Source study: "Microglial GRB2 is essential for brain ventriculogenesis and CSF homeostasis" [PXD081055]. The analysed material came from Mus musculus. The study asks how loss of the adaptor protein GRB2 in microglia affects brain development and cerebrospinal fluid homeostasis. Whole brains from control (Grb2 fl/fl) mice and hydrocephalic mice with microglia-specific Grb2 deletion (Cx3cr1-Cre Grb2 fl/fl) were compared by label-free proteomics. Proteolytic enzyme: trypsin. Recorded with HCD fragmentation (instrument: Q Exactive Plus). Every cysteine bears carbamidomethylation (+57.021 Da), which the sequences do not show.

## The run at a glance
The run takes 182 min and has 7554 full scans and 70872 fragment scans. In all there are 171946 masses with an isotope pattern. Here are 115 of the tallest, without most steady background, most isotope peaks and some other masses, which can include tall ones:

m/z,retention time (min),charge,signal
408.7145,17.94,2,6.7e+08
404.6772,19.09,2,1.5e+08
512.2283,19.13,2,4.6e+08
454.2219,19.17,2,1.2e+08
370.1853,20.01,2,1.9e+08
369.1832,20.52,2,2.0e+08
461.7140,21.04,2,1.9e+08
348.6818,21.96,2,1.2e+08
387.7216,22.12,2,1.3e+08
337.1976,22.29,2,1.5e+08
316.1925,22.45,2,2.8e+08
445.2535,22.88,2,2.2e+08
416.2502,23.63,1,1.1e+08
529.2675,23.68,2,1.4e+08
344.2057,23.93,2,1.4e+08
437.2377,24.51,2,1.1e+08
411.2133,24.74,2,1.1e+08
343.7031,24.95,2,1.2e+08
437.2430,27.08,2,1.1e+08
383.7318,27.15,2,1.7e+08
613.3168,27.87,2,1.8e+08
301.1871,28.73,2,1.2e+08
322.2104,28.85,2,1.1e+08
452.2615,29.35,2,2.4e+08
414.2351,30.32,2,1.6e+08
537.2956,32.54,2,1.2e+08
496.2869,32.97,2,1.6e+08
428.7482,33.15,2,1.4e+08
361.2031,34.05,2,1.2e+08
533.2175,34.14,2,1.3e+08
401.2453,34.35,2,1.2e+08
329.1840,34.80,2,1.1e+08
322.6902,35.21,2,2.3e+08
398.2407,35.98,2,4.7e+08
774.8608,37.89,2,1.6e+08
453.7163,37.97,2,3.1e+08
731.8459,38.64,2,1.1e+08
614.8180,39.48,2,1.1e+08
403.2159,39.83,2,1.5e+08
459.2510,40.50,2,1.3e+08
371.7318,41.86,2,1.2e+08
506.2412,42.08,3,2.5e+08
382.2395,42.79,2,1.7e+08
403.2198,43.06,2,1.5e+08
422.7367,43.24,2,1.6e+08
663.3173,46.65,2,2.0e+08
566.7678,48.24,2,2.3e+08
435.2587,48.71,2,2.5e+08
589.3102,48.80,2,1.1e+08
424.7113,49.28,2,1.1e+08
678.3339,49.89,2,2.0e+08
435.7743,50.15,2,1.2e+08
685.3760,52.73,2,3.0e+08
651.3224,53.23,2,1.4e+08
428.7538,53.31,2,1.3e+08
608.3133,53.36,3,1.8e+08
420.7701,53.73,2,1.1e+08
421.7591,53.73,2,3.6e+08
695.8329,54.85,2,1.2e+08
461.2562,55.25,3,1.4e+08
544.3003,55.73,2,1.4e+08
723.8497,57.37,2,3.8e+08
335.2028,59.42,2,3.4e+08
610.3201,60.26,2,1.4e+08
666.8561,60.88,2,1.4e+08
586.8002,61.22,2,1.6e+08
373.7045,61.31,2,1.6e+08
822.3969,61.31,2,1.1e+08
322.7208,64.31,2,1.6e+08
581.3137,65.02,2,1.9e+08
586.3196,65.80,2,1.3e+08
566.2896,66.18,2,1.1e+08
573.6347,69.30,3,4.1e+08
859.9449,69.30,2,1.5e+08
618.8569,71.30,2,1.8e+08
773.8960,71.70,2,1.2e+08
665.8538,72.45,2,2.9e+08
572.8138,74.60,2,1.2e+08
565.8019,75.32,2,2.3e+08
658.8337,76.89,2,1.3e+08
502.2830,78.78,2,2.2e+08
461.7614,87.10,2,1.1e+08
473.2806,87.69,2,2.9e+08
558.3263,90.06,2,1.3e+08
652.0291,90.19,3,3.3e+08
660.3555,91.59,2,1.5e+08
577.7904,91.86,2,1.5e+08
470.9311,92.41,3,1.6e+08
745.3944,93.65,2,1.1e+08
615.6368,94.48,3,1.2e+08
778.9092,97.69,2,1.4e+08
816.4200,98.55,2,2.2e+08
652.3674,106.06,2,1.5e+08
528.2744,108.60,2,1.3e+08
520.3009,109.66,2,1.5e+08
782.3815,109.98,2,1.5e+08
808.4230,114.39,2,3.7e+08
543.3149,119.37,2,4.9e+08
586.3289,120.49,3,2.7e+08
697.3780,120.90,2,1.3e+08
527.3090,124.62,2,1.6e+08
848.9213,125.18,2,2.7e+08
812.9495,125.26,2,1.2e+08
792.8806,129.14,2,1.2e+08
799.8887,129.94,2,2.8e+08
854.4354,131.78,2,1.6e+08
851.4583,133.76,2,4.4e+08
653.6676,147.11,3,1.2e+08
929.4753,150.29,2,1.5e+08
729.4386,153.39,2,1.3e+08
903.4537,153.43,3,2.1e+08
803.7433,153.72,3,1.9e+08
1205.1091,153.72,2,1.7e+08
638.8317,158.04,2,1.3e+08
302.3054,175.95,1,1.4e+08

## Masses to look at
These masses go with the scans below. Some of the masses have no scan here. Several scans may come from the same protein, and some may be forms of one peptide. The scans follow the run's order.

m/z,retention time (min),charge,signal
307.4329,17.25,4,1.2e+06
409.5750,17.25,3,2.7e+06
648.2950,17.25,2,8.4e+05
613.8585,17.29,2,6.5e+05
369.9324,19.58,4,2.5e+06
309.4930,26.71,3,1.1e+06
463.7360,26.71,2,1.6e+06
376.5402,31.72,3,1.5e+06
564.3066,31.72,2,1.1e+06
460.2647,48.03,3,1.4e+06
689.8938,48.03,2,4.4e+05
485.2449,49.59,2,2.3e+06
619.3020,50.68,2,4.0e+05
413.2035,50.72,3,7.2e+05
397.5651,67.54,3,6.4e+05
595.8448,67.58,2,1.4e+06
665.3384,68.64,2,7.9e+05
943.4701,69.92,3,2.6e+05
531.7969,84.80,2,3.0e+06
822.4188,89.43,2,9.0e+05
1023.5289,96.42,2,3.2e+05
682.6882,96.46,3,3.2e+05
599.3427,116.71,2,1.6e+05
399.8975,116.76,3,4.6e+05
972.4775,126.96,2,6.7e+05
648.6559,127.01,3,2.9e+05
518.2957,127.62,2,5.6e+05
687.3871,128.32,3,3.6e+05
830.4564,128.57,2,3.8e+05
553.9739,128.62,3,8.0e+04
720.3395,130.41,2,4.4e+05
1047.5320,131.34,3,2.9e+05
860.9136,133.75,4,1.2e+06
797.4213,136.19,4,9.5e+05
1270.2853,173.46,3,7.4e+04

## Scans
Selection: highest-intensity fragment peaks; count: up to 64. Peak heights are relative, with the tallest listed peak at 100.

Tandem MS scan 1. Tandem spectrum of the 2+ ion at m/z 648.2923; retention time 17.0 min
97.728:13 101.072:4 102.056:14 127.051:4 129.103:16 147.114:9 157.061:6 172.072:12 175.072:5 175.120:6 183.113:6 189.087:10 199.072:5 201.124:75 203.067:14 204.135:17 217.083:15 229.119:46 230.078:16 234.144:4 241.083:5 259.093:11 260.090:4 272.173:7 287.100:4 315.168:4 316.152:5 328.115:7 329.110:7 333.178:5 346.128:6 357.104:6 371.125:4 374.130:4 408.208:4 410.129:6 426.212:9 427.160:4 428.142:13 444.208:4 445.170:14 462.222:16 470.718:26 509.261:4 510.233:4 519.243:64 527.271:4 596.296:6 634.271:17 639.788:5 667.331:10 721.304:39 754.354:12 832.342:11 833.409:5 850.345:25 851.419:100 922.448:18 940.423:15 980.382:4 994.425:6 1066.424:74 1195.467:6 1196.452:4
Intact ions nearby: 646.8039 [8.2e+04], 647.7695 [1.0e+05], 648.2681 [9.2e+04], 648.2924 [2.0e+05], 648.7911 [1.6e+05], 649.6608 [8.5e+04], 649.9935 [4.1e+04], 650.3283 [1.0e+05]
Peptide: SDGNAPSASTSSSK
Estimated confidence: 99%
Marked peaks: {"129.10": "y1-H2O", "147.11": "y1", "175.07": "a2", "203.07": "b2", "234.14": "y2", "260.09": "b3", "287.10": "internal-DGN", "357.10": "b4-NH3", "374.13": "b4", "408.21": "y4", "426.21": "y9 2+", "427.16": "b5-H2O", "428.14": "b5-NH3", "444.21": "internal-PSAST", "445.17": "b5", "509.26": "y5", "510.23": "y11-NH3 2+", "596.30": "y6", "639.79": "prec-NH3 2+", "667.33": "y7", "754.35": "y8", "833.41": "y9-H2O", "851.42": "y9", "922.45": "y10"}

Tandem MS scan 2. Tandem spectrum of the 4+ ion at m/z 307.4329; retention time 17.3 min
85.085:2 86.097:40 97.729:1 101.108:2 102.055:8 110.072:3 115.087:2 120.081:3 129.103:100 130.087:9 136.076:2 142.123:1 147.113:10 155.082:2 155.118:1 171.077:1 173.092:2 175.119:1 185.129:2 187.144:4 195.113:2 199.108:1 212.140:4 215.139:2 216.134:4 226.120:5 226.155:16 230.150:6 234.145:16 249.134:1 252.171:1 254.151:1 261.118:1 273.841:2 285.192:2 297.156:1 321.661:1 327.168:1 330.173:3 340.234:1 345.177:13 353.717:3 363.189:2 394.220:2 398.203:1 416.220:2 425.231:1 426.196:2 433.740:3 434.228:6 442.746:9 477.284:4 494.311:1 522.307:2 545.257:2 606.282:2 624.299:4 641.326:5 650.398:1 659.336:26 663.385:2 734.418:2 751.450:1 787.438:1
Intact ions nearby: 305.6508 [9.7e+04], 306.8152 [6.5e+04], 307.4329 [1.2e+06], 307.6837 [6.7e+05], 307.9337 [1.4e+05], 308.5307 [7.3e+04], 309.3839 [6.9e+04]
Peptide: LTKPKPQAESK
Estimated confidence: 99%
Marked peaks: {"86.10": "Imm-L/I", "101.11": "Imm-K", "102.06": "Imm-E", "129.10": "y1-H2O", "130.09": "y1-NH3", "147.11": "y1", "173.09": "y3-H2O 2+", "187.14": "a2", "212.14": "internal-TK-H2O", "215.14": "b2", "216.13": "y2-H2O", "226.12": "internal-PQ", "226.16": "internal-KP", "230.15": "internal-TK", "234.15": "y2", "297.16": "internal-PQA", "321.66": "y6-NH3 2+", "330.17": "y6 2+", "345.18": "y3-H2O", "363.19": "y3", "394.22": "y7 2+", "426.20": "internal-PQAE", "433.74": "y8-H2O 2+", "434.23": "y4", "442.75": "y8 2+", "522.31": "internal-PKPQA", "545.26": "y5-NH3", "641.33": "y6-H2O", "659.34": "y6", "787.44": "y7"}

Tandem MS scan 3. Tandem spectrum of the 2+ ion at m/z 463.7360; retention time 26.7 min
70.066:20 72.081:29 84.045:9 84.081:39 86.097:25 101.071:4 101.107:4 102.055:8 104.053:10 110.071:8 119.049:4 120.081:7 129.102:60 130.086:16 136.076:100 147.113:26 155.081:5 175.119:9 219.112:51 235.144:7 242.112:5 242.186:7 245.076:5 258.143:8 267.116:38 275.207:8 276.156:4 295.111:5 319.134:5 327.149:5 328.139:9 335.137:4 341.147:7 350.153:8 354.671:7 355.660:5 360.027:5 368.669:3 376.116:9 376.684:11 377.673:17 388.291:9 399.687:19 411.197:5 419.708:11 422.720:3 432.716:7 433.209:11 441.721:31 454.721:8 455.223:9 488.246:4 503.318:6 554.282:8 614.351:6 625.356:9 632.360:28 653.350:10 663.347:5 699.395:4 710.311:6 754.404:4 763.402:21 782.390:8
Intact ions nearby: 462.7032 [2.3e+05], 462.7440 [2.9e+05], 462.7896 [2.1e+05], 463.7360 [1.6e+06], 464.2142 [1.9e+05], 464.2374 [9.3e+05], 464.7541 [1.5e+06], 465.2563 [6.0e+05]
Peptide: YMEDLKK
Estimated confidence: 99%
Marked peaks: {"84.05": "Imm-E-H2O", "84.08": "Imm-K-NH3", "86.10": "Imm-L/I", "101.11": "Imm-K", "102.06": "Imm-E", "104.05": "Imm-M", "129.10": "y1-H2O", "130.09": "y1-NH3", "136.08": "Imm-Y", "147.11": "y1", "267.12": "a2", "275.21": "y2", "295.11": "b2", "376.12": "internal-MED", "388.29": "y3", "455.22": "prec-NH3 2+", "503.32": "y4", "614.35": "y5-H2O", "632.36": "y5", "763.40": "y6"}

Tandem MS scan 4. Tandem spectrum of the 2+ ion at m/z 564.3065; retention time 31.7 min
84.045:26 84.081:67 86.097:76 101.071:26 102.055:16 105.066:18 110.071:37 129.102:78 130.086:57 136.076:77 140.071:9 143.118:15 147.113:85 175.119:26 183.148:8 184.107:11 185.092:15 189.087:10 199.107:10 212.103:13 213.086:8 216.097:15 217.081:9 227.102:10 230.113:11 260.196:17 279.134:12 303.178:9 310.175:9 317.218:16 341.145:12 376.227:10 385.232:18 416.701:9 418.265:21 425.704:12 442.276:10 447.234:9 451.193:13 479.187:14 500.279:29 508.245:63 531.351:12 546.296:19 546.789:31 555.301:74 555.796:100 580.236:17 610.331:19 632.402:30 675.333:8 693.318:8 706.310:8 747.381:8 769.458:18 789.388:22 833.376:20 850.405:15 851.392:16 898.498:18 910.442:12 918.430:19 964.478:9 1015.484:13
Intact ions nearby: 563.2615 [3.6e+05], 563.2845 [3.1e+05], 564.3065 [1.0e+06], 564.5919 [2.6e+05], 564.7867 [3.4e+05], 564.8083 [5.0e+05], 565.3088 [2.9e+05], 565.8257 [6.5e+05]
Peptide: QTEHTLTGLK
Estimated confidence: 99%
Marked peaks: {"84.05": "Imm-E-H2O", "84.08": "Imm-K-NH3", "86.10": "Imm-L/I", "101.07": "a1", "102.06": "Imm-E", "110.07": "Imm-H", "129.10": "y1-H2O", "130.09": "y1-NH3", "147.11": "y1", "212.10": "b2-H2O", "213.09": "b2-NH3", "230.11": "b2", "260.20": "y2", "317.22": "y3", "341.15": "b3-H2O", "376.23": "y7-H2O 2+", "385.23": "y7 2+", "418.27": "y4", "425.70": "b8-H2O 2+", "479.19": "b4-NH3", "500.28": "y9 2+", "531.35": "y5", "555.30": "prec-H2O 2+", "555.80": "prec-NH3 2+", "580.24": "b5-NH3", "632.40": "y6", "693.32": "b6-NH3", "769.46": "y7", "850.41": "b8-H2O", "851.39": "b8-NH3", "898.50": "y8", "964.48": "b9-NH3"}

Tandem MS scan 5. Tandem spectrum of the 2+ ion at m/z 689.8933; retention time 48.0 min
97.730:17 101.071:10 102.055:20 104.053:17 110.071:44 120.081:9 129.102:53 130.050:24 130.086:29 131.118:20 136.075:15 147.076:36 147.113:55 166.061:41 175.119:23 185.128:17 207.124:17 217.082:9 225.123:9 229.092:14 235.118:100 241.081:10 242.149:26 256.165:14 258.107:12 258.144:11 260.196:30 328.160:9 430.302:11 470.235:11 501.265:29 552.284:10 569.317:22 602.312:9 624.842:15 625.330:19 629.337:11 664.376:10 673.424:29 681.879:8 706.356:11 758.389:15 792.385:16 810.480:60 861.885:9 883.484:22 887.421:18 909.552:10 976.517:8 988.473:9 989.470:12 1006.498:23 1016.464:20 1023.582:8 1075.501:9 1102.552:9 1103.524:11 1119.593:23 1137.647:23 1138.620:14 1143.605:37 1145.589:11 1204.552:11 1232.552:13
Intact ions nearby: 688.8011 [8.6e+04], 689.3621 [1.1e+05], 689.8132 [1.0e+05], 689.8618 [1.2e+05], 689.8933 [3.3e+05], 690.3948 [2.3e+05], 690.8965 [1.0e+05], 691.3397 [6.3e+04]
Peptide: LQNNVHGSVGIIK
Estimated confidence: 99%
Marked peaks: {"101.07": "Imm-Q", "110.07": "Imm-H", "129.10": "y1-H2O", "130.09": "y1-NH3", "147.11": "y1", "225.12": "b2-NH3", "242.15": "b2", "260.20": "y2", "328.16": "internal-NNV", "430.30": "y4", "470.24": "b4", "552.28": "b5-NH3", "569.32": "y11 2+", "624.84": "y12-NH3 2+", "673.42": "y7", "706.36": "b6", "810.48": "y8", "909.55": "y9", "989.47": "b10-NH3", "1006.50": "b10", "1023.58": "y10", "1102.55": "b11-NH3", "1119.59": "b11", "1137.65": "y11"}

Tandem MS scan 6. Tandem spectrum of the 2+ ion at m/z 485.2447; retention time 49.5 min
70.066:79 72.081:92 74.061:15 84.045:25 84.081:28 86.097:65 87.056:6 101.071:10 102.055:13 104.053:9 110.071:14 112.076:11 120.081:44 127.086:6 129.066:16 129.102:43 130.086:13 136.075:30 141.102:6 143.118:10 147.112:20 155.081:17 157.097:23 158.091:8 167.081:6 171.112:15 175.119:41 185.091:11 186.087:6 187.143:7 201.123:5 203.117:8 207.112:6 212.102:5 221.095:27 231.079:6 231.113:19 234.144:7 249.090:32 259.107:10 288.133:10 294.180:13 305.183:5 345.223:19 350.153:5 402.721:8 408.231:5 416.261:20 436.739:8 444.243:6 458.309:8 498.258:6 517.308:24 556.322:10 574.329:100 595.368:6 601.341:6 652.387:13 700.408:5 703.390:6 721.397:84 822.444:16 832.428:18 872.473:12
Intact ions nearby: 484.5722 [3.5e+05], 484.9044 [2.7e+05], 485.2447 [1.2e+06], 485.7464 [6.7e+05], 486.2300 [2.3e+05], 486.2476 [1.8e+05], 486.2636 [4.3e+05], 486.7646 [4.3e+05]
Peptide: M[+15.9949]TFGTAGLR
Estimated confidence: 99%
Marked peaks: {"74.06": "Imm-T", "86.10": "Imm-L/I", "101.07": "internal-AG-CO", "104.05": "Imm-M", "120.08": "Imm-F", "129.07": "internal-AG", "143.12": "internal-GL-CO", "158.09": "y1-NH3", "171.11": "internal-GL", "175.12": "y1", "185.09": "b2-CH4SO", "221.10": "a2", "231.08": "b2-H2O", "249.09": "b2", "345.22": "y3", "402.72": "y8-H2O 2+", "416.26": "y4", "517.31": "y5", "556.32": "y6-H2O", "574.33": "y6", "703.39": "y7-H2O", "721.40": "y7", "822.44": "y8"}

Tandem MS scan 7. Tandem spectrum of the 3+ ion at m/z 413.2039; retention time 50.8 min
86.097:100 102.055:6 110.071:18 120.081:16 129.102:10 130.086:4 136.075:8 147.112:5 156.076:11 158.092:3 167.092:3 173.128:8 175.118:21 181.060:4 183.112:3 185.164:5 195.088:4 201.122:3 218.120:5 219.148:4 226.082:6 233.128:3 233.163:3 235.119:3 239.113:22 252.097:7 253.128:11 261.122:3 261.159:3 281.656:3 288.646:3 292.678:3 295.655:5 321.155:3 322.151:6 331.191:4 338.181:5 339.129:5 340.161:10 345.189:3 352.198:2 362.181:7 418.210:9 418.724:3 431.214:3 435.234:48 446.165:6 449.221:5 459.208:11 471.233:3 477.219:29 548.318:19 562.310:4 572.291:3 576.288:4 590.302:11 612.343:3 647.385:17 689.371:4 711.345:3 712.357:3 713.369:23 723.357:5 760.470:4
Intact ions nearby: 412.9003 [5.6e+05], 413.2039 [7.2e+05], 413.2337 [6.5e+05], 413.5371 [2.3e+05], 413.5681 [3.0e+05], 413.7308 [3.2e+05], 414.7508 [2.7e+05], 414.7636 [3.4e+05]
Peptide: ENASIFVHSPH
Estimated confidence: 99%
Marked peaks: {"86.10": "Imm-L/I", "102.06": "a1", "110.07": "Imm-H", "120.08": "Imm-F", "156.08": "y1", "173.13": "internal-SI-CO", "183.11": "internal-SI-H2O", "201.12": "internal-SI", "226.08": "b2-H2O", "233.16": "internal-IF-CO", "235.12": "y2-H2O", "239.11": "y4 2+", "253.13": "y2", "261.16": "internal-IF", "288.65": "y5 2+", "322.15": "y3-H2O", "340.16": "y3", "362.18": "y6 2+", "418.72": "y7 2+", "459.21": "y4-H2O", "471.23": "internal-FVHS", "477.22": "y4", "576.29": "y5", "723.36": "y6"}

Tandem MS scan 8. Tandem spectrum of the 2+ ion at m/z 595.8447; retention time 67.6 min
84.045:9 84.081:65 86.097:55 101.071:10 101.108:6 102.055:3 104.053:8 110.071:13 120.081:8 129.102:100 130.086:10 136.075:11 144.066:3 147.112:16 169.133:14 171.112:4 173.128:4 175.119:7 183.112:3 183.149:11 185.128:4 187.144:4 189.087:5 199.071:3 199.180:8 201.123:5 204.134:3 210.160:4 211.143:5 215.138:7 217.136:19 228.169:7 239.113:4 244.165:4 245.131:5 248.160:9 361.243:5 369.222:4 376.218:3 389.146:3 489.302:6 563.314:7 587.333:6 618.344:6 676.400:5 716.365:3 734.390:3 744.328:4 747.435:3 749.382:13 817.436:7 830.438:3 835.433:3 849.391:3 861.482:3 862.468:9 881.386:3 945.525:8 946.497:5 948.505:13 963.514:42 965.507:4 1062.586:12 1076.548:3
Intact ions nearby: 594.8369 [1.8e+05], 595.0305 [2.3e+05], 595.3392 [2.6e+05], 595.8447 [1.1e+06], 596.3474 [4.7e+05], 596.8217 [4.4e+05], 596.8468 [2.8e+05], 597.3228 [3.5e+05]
Peptide: KVTLMEQLTK
Estimated confidence: 99%
Marked peaks: {"84.05": "Imm-E-H2O", "84.08": "Imm-K-NH3", "86.10": "Imm-L/I", "101.07": "Imm-Q", "101.11": "a1", "102.06": "Imm-E", "104.05": "Imm-M", "129.10": "y1-H2O", "130.09": "y1-NH3", "147.11": "y1", "210.16": "b2-H2O", "211.14": "b2-NH3", "228.17": "b2", "248.16": "y2", "361.24": "y3", "389.15": "internal-MEQ", "489.30": "y4", "587.33": "prec-NH3 2+", "618.34": "y5", "749.38": "y6", "830.44": "b7", "862.47": "y7", "946.50": "y8-NH3", "963.51": "y8", "1062.59": "y9"}
Further peaks fit a co-eluting peptide: LMSNALSTVTR, 2+, precursor 596.82. Ions: y1 175.12, b2 245.13, y5 563.31, y6 676.40, y7 747.44, y8 861.48, y9 948.51

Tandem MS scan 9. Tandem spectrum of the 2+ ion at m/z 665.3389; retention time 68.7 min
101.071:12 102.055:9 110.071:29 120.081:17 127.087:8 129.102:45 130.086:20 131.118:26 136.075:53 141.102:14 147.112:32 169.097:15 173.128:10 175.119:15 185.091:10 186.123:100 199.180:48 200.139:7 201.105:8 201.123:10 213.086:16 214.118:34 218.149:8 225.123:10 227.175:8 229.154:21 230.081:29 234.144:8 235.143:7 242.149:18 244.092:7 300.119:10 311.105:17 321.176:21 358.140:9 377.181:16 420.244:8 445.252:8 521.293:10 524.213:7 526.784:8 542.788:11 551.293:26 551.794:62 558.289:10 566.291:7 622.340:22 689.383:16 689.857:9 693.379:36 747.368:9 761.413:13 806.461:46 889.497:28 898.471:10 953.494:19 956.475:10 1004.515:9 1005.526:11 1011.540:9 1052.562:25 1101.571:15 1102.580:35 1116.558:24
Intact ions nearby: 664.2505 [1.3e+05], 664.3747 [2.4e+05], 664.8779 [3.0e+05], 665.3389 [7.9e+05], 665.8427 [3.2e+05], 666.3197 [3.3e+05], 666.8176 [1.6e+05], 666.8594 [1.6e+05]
Peptide: NVYM[+15.9949]LATTVSSK
Estimated confidence: 99%
Marked peaks: {"129.10": "y1-H2O", "130.09": "y1-NH3", "136.08": "Imm-Y", "147.11": "y1", "186.12": "a2", "214.12": "b2", "234.14": "y2", "321.18": "y3", "377.18": "b3", "420.24": "y4", "521.29": "y5", "524.21": "b4", "622.34": "y6", "693.38": "y7", "806.46": "y8", "889.50": "y9-CH4SO", "953.49": "y9", "1052.56": "y10-CH4SO", "1116.56": "y10"}

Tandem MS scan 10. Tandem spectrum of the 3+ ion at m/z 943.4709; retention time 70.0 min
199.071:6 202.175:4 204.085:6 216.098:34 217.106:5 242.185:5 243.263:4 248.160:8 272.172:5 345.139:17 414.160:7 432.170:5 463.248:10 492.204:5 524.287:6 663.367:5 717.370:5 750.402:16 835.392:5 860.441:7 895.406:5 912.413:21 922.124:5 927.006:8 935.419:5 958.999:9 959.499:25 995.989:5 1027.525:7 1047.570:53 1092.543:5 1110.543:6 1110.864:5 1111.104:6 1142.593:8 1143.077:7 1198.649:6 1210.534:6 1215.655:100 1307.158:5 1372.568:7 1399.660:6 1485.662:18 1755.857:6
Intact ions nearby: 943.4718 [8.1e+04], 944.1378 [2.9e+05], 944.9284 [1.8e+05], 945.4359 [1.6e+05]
Peptide: SQESLTEHPSEM[+15.9949]LKPAPSISSISQTK
Estimated confidence: 99%
Marked peaks: {"199.07": "b2-NH3", "216.10": "b2", "242.19": "internal-LK", "248.16": "y2", "345.14": "b3", "414.16": "b4-H2O", "432.17": "b4", "463.25": "y4", "524.29": "y10 2+", "663.37": "y6", "750.40": "y7", "912.41": "b8", "927.01": "y18-CH4SO 2+", "959.00": "y18 2+", "1027.53": "y19 2+", "1047.57": "y10", "1142.59": "y21 2+", "1215.66": "y12", "1307.16": "y24 2+", "1372.57": "b12", "1485.66": "b13"}

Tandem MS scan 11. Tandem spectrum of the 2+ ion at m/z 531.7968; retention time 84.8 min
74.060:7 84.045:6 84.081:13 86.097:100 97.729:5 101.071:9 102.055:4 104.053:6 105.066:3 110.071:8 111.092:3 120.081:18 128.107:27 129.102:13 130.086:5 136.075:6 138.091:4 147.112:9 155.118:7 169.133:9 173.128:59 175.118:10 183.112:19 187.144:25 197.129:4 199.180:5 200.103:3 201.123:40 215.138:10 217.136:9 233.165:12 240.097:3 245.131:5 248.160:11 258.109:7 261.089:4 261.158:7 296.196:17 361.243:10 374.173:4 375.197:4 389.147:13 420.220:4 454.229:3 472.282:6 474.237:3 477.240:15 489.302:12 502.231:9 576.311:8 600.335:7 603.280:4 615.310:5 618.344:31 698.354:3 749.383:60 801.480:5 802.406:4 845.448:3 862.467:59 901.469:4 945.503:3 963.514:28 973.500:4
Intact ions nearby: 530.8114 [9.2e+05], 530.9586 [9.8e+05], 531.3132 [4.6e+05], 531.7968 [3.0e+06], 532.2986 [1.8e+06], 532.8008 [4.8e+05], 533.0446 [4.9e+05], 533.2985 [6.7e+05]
Compared with scan 8, this peptide measures about 128.10 Da lighter. Shared peaks include scan 8's y1, y2, y3, y4, y5, y6, y7 and y8.
Peptide: VTLMEQLTK
Estimated confidence: 99%
Marked peaks: {"74.06": "Imm-T", "84.05": "Imm-E-H2O", "84.08": "Imm-K-NH3", "86.10": "Imm-L/I", "101.07": "Imm-Q", "102.06": "Imm-E", "104.05": "Imm-M", "129.10": "y1-H2O", "130.09": "y1-NH3", "147.11": "y1", "173.13": "a2", "183.11": "b2-H2O", "187.14": "internal-TL-CO", "197.13": "internal-TL-H2O", "201.12": "b2", "215.14": "internal-TL", "217.14": "internal-LM-CO", "240.10": "internal-EQ-H2O", "245.13": "internal-LM", "248.16": "y2", "258.11": "internal-EQ", "261.09": "internal-ME", "296.20": "b3-H2O", "361.24": "y3", "374.17": "internal-LME", "375.20": "y6 2+", "389.15": "internal-MEQ", "489.30": "y4", "502.23": "internal-LMEQ", "600.34": "y5-H2O", "618.34": "y5", "749.38": "y6", "845.45": "y7-NH3", "862.47": "y7", "945.50": "y8-H2O", "963.51": "y8"}

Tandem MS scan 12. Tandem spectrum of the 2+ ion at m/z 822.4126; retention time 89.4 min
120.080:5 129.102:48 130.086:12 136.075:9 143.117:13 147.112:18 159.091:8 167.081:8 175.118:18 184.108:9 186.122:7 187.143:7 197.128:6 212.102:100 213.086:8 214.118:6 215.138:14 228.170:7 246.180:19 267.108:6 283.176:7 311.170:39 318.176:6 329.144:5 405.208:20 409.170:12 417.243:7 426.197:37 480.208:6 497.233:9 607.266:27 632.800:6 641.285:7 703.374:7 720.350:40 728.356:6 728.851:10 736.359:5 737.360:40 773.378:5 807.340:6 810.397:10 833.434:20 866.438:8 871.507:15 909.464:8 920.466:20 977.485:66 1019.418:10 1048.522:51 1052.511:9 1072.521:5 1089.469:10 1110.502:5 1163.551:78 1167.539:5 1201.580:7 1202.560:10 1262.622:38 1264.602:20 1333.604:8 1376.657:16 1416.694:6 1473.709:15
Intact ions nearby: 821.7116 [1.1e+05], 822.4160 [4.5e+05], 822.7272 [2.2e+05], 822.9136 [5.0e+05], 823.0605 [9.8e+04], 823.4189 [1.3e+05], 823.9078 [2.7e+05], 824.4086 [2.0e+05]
Peptide: AVPNVDAGSIISDTER
Estimated confidence: 99%
Marked peaks: {"143.12": "a2", "175.12": "y1", "184.11": "internal-PN-CO", "186.12": "internal-NV-CO", "197.13": "internal-VP", "212.10": "internal-PN", "214.12": "internal-NV", "311.17": "internal-VPN", "329.14": "internal-NVD", "405.21": "y3", "426.20": "internal-PNVD", "497.23": "internal-PNVDA", "607.27": "y5", "720.35": "y6", "728.36": "y14-H2O 2+", "728.85": "y14-NH3 2+", "737.36": "y14 2+", "833.43": "y7", "920.47": "y8", "977.49": "y9", "1048.52": "y10", "1163.55": "y11", "1262.62": "y12", "1376.66": "y13", "1473.71": "y14"}

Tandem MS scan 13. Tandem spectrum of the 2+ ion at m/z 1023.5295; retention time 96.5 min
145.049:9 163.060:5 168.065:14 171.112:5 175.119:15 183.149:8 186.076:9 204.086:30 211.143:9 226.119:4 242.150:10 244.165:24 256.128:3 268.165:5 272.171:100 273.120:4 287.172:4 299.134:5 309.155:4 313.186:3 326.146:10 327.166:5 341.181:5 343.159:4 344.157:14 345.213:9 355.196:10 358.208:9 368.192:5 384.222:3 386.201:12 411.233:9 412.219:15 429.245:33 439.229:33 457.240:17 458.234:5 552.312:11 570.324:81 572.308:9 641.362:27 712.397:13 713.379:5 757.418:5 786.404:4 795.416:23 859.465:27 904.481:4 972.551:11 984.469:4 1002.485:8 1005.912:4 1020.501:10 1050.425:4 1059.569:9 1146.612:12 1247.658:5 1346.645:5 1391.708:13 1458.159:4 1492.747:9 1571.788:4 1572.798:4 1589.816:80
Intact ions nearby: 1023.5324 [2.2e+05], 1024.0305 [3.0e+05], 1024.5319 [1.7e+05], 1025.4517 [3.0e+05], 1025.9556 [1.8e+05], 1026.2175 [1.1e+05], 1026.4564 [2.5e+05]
Peptide: AAGSGLPTGSTSSIFAAPGATPK
Estimated confidence: 99%
Marked peaks: {"171.11": "internal-GL", "183.15": "internal-LP-CO", "211.14": "internal-LP", "226.12": "internal-APG", "244.17": "y2", "256.13": "internal-PTG", "268.17": "internal-GLP", "273.12": "internal-AGSG", "326.15": "b5-H2O", "327.17": "internal-PGAT", "343.16": "internal-PTGS", "344.16": "b5", "345.21": "y3", "355.20": "internal-SGLP", "429.25": "a6", "439.23": "b6-H2O", "457.24": "b6", "552.31": "y6-H2O", "570.32": "y6", "641.36": "y7", "712.40": "y8", "786.40": "y17-H2O 2+", "795.42": "y17 2+", "859.47": "y9", "972.55": "y10", "1146.61": "y12", "1247.66": "y13", "1391.71": "y15", "1572.80": "y17-NH3", "1589.82": "y17"}

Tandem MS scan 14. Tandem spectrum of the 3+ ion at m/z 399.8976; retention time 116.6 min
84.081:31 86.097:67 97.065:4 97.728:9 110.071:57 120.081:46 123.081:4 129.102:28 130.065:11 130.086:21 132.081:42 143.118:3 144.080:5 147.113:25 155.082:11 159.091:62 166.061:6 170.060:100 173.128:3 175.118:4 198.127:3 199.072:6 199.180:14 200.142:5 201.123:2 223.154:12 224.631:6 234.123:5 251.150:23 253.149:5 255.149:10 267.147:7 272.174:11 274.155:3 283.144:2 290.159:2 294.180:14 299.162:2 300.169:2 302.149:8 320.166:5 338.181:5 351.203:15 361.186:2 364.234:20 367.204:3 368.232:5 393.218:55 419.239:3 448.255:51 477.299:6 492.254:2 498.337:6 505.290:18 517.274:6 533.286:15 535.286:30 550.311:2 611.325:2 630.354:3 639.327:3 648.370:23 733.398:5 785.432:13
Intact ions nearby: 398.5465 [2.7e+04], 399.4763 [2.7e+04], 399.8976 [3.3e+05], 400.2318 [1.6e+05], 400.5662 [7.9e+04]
Peptide: WLIHLSPGFK
Estimated confidence: 99%
Marked peaks: {"84.08": "Imm-K-NH3", "86.10": "Imm-L/I", "110.07": "Imm-H", "120.08": "Imm-F", "129.10": "y1-H2O", "130.09": "y1-NH3", "147.11": "y1", "155.08": "internal-PG", "159.09": "Imm-W", "173.13": "internal-LS-CO", "201.12": "internal-LS", "223.15": "internal-IH-CO", "224.63": "y4 2+", "251.15": "internal-IH", "272.17": "a2", "294.18": "y2", "300.17": "b2", "302.15": "internal-PGF", "338.18": "internal-HLS", "351.20": "y3", "364.23": "internal-LIH", "393.22": "y7 2+", "448.26": "y4", "517.27": "y5-H2O", "535.29": "y5", "550.31": "b4", "630.35": "y6-H2O", "648.37": "y6", "785.43": "y7"}

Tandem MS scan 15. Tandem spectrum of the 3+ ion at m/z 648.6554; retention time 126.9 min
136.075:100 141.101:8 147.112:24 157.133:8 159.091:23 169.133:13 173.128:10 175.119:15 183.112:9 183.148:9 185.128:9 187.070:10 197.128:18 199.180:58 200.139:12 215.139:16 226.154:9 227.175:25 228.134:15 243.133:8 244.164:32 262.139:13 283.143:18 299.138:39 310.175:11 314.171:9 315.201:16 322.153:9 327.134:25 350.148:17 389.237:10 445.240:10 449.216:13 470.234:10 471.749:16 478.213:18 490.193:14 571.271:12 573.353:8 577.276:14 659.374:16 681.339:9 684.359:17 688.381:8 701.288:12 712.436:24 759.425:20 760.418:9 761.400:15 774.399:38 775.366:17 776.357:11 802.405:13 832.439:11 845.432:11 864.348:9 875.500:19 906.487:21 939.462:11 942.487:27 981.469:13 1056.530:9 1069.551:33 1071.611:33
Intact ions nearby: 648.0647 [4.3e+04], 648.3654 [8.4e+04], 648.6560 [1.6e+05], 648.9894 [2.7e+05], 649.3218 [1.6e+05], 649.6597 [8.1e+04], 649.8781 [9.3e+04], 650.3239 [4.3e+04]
Peptide: YYYWVINPADSSGIAPK
Estimated confidence: 99%
Marked peaks: {"136.08": "Imm-Y", "147.11": "y1", "159.09": "Imm-W", "226.15": "y2-H2O", "244.16": "y2", "299.14": "a2", "315.20": "y3", "327.13": "b2", "449.22": "internal-YWV", "471.75": "y10 2+", "490.19": "b3", "659.37": "y7", "774.40": "y8", "845.43": "y9", "942.49": "y10", "1056.53": "y11"}

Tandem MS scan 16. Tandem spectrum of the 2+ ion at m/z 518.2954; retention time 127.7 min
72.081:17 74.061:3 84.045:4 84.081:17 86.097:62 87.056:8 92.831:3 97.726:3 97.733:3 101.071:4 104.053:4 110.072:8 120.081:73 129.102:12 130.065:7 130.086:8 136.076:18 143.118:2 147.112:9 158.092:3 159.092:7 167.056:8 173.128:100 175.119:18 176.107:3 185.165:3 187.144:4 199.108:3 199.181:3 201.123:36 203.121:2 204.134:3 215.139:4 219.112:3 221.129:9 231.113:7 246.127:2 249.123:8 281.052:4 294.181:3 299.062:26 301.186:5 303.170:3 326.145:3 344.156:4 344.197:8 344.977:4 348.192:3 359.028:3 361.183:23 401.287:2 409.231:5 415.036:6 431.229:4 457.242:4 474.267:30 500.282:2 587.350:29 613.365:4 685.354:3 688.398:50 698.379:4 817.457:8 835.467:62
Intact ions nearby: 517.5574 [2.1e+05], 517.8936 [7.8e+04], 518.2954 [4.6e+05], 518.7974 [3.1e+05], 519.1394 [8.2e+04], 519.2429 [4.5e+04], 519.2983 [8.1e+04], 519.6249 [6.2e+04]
Peptide: SLFTLLGER
Estimated confidence: 99%
Marked peaks: {"74.06": "Imm-T", "84.05": "Imm-E-H2O", "86.10": "Imm-L/I", "120.08": "Imm-F", "158.09": "y1-NH3", "173.13": "a2", "175.12": "y1", "187.14": "internal-TL-CO", "201.12": "b2", "215.14": "internal-TL", "221.13": "internal-FT-CO", "231.11": "internal-FT-H2O", "249.12": "internal-FT", "294.18": "y5 2+", "344.16": "y3-NH3", "348.19": "b3", "361.18": "y3", "409.23": "y7-H2O 2+", "431.23": "b4-H2O", "457.24": "y4-NH3", "474.27": "y4", "587.35": "y5", "688.40": "y6", "817.46": "y7-H2O", "835.47": "y7"}

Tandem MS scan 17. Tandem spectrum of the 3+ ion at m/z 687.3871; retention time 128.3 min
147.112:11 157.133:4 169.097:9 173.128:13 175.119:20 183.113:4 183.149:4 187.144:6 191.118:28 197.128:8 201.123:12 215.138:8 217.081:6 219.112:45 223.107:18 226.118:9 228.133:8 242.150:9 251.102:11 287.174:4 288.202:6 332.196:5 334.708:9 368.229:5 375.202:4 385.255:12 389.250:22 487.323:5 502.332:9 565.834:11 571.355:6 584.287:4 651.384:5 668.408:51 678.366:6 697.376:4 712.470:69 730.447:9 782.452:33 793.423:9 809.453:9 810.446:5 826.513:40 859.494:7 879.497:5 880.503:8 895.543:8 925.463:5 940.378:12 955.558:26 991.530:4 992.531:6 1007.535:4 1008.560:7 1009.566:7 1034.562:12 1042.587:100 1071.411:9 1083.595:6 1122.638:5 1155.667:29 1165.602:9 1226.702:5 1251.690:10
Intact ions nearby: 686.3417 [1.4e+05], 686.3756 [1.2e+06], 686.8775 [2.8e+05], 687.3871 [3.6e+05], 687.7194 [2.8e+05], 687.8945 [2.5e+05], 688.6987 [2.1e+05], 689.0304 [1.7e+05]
Peptide: GAAGSGPVVLPAGMINPSVPIR
Estimated confidence: 90%
Marked peaks: {"175.12": "y1", "226.12": "internal-PAG", "288.20": "y2", "334.71": "y6 2+", "368.23": "y3-NH3", "385.26": "y3", "571.36": "y5", "584.29": "internal-PAGMIN", "651.38": "y6-NH3", "668.41": "y6", "782.45": "y7", "809.45": "b10", "895.54": "y8", "1008.56": "y9-H2O", "1009.57": "y9-H2O isotope", "1034.56": "b13", "1083.60": "y10", "1165.60": "b14", "1251.69": "y12"}

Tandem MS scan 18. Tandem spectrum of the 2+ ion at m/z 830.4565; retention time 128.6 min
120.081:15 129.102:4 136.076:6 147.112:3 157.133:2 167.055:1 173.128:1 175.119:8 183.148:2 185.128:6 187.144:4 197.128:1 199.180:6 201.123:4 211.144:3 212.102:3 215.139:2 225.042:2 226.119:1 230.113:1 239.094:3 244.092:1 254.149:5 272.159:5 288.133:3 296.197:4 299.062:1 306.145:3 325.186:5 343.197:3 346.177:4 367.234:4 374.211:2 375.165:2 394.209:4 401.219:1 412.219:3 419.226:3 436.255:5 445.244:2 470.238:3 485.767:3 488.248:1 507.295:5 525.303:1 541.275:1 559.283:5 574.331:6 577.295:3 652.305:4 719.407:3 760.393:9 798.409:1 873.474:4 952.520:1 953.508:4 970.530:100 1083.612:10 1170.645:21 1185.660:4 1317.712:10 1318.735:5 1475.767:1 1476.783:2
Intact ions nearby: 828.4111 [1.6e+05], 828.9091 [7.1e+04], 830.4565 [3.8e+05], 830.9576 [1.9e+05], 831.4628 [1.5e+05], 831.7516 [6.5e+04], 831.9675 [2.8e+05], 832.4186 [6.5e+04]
Peptide: LASAFSLPIGESLAQR
Estimated confidence: 99%
Marked peaks: {"120.08": "Imm-F", "157.13": "a2", "173.13": "internal-SL-CO", "175.12": "y1", "183.15": "internal-LP-CO", "185.13": "b2", "201.12": "internal-SL", "211.14": "internal-LP", "212.10": "internal-ASA-H2O", "230.11": "internal-ASA", "254.15": "b3-H2O", "272.16": "b3", "288.13": "internal-SAF-H2O", "306.15": "internal-SAF", "325.19": "b4-H2O", "343.20": "b4", "374.21": "y3", "419.23": "internal-AFSL", "445.24": "internal-FSLP", "485.77": "y9 2+", "559.28": "b6-H2O", "574.33": "y5", "577.30": "b6", "760.39": "y7", "873.47": "y8", "952.52": "y9-H2O", "953.51": "y9-NH3", "970.53": "y9", "1083.61": "y10", "1170.65": "y11", "1317.71": "y12", "1475.77": "y14", "1476.78": "y14 isotope"}

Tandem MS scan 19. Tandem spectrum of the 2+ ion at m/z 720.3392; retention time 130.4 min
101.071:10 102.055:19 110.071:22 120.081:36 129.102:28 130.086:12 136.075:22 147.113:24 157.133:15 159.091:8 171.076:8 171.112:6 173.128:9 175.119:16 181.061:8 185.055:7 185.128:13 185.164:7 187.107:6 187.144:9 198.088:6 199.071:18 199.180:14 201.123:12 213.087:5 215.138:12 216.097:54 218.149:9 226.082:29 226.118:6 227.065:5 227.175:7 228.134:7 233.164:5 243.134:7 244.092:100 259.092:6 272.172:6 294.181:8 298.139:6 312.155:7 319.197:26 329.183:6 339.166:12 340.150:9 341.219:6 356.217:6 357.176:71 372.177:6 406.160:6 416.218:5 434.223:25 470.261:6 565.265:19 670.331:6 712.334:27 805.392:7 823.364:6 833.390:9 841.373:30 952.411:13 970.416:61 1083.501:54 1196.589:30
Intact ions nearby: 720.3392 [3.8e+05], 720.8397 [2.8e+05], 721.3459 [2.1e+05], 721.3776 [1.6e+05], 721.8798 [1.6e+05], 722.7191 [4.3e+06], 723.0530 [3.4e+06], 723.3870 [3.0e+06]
Peptide: NELLEEFMDTAK
Estimated confidence: 99%
Marked peaks: {"102.06": "Imm-E", "120.08": "Imm-F", "129.10": "y1-H2O", "130.09": "y1-NH3", "147.11": "y1", "199.18": "internal-LL-CO", "201.12": "y2-NH3", "215.14": "internal-EL-CO", "216.10": "a2", "218.15": "y2", "226.08": "b2-H2O", "227.07": "b2-NH3", "227.18": "internal-LL", "243.13": "internal-EL", "244.09": "b2", "259.09": "internal-EE", "319.20": "y3", "329.18": "a3", "339.17": "b3-H2O", "340.15": "b3-NH3", "356.22": "internal-ELL", "357.18": "b3", "372.18": "internal-LEE", "406.16": "internal-EEF", "416.22": "y4-H2O", "434.22": "y4", "470.26": "b4", "565.27": "y5", "712.33": "y6", "823.36": "y7-H2O", "841.37": "y7", "952.41": "y8-H2O", "970.42": "y8", "1083.50": "y9", "1196.59": "y10"}

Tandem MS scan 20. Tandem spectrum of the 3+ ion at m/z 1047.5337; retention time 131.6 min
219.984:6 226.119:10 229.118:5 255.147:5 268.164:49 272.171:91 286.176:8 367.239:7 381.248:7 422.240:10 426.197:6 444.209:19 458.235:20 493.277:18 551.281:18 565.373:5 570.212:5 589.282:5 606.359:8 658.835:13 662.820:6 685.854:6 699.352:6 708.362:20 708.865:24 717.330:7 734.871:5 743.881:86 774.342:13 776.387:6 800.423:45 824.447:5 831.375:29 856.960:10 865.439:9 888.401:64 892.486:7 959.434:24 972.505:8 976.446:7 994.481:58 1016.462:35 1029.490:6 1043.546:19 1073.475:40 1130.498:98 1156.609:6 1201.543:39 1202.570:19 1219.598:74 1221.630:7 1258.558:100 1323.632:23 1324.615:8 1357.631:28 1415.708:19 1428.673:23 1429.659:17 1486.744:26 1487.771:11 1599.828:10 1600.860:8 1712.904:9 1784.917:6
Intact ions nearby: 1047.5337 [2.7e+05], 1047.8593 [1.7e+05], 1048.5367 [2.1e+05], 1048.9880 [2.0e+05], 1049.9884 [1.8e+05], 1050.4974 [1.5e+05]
Peptide: [+42.0106]-ASDKPGPGLEPQPVALLAVGAGGGAGGGGAMGEPR
Estimated confidence: 99%
Marked peaks: {"226.12": "internal-PQ", "255.15": "y2-NH3", "268.16": "internal-PGL", "272.17": "y2", "381.25": "internal-PVAL", "422.24": "internal-PQPV", "426.20": "b4-H2O", "444.21": "b4", "458.24": "y4", "493.28": "internal-PQPVA", "551.28": "internal-PGPGLE", "565.37": "internal-PVALLA", "589.28": "y5", "606.36": "internal-PQPVAL", "658.84": "b13 2+", "699.35": "b14-H2O 2+", "708.36": "b14 2+", "708.87": "b14 2+ isotope", "717.33": "y7", "734.87": "b15-H2O 2+", "743.88": "b15 2+", "774.34": "y8", "800.42": "b16 2+", "831.38": "y9", "856.96": "b17 2+", "865.44": "b9", "888.40": "y10", "892.49": "b18 2+", "959.43": "y11", "994.48": "b10", "1016.46": "y12", "1073.48": "y13", "1130.50": "y14", "1201.54": "y15", "1202.57": "b12-NH3", "1219.60": "b12", "1258.56": "y16", "1357.63": "y17", "1415.71": "b14", "1428.67": "y18", "1486.74": "b15", "1599.83": "b16", "1712.90": "b17"}

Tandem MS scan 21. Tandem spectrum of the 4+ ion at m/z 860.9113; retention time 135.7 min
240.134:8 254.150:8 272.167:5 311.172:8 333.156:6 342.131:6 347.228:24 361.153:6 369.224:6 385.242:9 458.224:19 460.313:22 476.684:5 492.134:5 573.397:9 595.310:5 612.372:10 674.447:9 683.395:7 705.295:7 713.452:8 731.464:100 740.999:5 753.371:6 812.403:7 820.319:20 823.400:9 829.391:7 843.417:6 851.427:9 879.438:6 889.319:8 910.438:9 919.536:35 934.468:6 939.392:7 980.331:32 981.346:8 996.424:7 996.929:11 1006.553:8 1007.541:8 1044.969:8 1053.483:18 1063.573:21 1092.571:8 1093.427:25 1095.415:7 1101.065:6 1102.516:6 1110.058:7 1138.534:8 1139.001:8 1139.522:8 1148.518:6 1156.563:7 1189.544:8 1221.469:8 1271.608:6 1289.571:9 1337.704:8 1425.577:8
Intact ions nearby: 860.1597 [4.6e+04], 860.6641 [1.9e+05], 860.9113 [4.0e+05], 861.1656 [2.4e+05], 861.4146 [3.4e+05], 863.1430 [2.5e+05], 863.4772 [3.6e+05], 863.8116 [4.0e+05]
Peptide: KEAESCDCLQGFQLTHSLGGGTGSGMGTLLISK picked at isotope +1
Estimated confidence: 55%
Runners-up: KEAESCDCLQGFQ[+0.9840]LTHSLGGGTGSGMGTLLISK [30%]; something else [15%]
Either deamidation, or the instrument picked a heavier isotope.
Marked peaks (best match): {"240.13": "b2-H2O", "311.17": "b3-H2O", "333.16": "internal-QGF", "347.23": "y3", "385.24": "internal-GTLL", "458.22": "b4", "460.31": "y4", "573.40": "y5", "674.45": "y6", "705.30": "b6", "713.45": "y7-H2O", "731.46": "y7", "820.32": "b7", "919.54": "y9", "980.33": "b8", "996.42": "b17 2+", "996.93": "b17 2+ isotope", "1006.55": "y10", "1063.57": "y11", "1093.43": "b9", "1101.07": "y23-H2O 2+", "1110.06": "y23 2+", "1221.47": "b10", "1289.57": "b25 2+", "1425.58": "b12"}

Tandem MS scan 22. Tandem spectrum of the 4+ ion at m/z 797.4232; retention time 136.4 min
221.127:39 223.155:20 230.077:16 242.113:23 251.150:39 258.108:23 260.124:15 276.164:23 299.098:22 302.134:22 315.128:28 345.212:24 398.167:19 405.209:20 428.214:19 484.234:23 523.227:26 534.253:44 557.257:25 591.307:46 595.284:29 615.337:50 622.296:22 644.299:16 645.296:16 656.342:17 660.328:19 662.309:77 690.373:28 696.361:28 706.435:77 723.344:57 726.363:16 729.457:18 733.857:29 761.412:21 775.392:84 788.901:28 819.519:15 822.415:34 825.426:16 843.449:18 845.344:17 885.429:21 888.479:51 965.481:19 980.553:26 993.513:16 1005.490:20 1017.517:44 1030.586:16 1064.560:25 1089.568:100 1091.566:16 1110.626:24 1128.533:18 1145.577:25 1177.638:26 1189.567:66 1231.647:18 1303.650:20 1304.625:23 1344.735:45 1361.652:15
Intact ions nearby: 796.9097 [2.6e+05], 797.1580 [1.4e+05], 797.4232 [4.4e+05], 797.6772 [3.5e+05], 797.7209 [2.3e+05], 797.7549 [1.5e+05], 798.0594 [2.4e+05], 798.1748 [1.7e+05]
Peptide: FPSNSPVTHVAANTLPHLTIPAVVTVTCSR
Estimated confidence: 60%
Runners-up: something else [40%]
Marked peaks: {"484.23": "b9 2+", "523.23": "y4", "622.30": "y5", "723.34": "y6", "822.42": "y7", "1089.57": "y10", "1304.63": "b13-H2O"}

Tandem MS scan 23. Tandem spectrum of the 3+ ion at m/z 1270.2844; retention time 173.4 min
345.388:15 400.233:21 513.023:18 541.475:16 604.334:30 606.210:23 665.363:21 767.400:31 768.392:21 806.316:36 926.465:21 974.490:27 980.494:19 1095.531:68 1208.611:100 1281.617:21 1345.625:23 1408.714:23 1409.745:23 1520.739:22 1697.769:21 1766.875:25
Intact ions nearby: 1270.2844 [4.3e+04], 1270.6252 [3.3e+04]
Peptide: LDDM[+15.9949]DLSPETLVGGENGALVEVESLLDNVYSAAVEK picked at isotope +1
Estimated confidence: 75%
Runners-up: LDDM[+15.9949]DLSPETLVGGEN[+0.9840]GALVEVESLLDNVYSAAVEK [15%]
Either deamidation, or the instrument picked a heavier isotope.
Marked peaks (best match): {"604.33": "y6", "606.21": "b5", "767.40": "y7", "806.32": "b7", "980.49": "y9", "1095.53": "y10", "1208.61": "y11", "1281.62": "b12-CH4SO", "1345.63": "b12", "1408.71": "y13", "1520.74": "y14-NH3"}

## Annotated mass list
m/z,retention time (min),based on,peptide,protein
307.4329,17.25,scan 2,LTKPKPQAESK,Ptn
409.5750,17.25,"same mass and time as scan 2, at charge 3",LTKPKPQAESK,Ptn
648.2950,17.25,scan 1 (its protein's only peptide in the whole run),SDGNAPSASTSSSK,Rbm15 (rests on one peptide)
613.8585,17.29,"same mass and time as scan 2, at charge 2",LTKPKPQAESK,Ptn
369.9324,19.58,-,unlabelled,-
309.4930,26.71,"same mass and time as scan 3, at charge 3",YMEDLKK,Pgm2l1
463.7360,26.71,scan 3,YMEDLKK,Pgm2l1
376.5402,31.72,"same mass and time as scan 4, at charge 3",QTEHTLTGLK,Fsd1
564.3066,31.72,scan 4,QTEHTLTGLK,Fsd1
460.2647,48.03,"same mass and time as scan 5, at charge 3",LQNNVHGSVGIIK,Nbea
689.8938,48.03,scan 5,LQNNVHGSVGIIK,Nbea
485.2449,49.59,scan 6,M[+15.9949]TFGTAGLR,Pgm2l1
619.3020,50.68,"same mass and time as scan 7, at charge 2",ENASIFVHSPH,Nbea
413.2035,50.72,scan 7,ENASIFVHSPH,Nbea
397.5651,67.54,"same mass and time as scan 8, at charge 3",KVTLMEQLTK,Pgm2l1
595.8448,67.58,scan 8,KVTLMEQLTK,Pgm2l1
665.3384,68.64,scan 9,NVYM[+15.9949]LATTVSSK,Pgm2l1
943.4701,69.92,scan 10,SQESLTEHPSEM[+15.9949]LKPAPSISSISQTK,Nbea
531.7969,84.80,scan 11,VTLMEQLTK,Pgm2l1
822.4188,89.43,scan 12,AVPNVDAGSIISDTER,Nbea
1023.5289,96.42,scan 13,AAGSGLPTGSTSSIFAAPGATPK,Nbea
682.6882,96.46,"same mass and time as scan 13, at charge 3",AAGSGLPTGSTSSIFAAPGATPK,Nbea
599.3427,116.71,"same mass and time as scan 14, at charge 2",WLIHLSPGFK,Bles03
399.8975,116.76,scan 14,WLIHLSPGFK,Bles03
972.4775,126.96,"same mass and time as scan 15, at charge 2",YYYWVINPADSSGIAPK,Nbea
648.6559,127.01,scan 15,YYYWVINPADSSGIAPK,Nbea
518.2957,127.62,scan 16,SLFTLLGER,Nbea
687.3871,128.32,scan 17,GAAGSGPVVLPAGMINPSVPIR,Nbea
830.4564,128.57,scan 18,LASAFSLPIGESLAQR,Ptcd3
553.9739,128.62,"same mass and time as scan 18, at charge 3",LASAFSLPIGESLAQR,Ptcd3
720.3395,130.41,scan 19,NELLEEFMDTAK,Ptcd3
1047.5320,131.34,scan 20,[+42.0106]-ASDKPGPGLEPQPVALLAVGAGGGAGGGGAMGEPR,Nbea
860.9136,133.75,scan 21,KEAESCDCLQGFQLTHSLGGGTGSGMGTLLISK picked at isotope +1 (uncertain),Tubb4b (or a close relative)
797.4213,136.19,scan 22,FPSNSPVTHVAANTLPHLTIPAVVTVTCSR (uncertain),"Nbea, if the peptide is right"
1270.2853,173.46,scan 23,LDDM[+15.9949]DLSPETLVGGENGALVEVESLLDNVYSAAVEK picked at isotope +1 (uncertain),Nbea

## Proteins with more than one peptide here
- Scans 3, 6, 8, 9 and 11: 5 peptides of Glucose 1,6-bisphosphate synthase (Pgm2l1, Q8CAA7). These scans cover residues 65-73, 239-245, 380-391 and 467-476 of its 621 residues.
- Scans 5, 7, 10, 12, 13, 15, 16, 17, 20 and 23: 10 peptides of Neurobeachin (Nbea, Q9EPN1). These scans cover residues 2-58, 454-464, 639-655, 779-787, 1061-1109, 1241-1256, 1704-1729 and 1802-1824 of its 2936 residues. Scan 22 may belong here too.
- Scans 18 and 19: 2 peptides of Small ribosomal subunit protein mS39 (Ptcd3, Q14C51). These scans cover residues 608-619 and 633-648 of its 685 residues.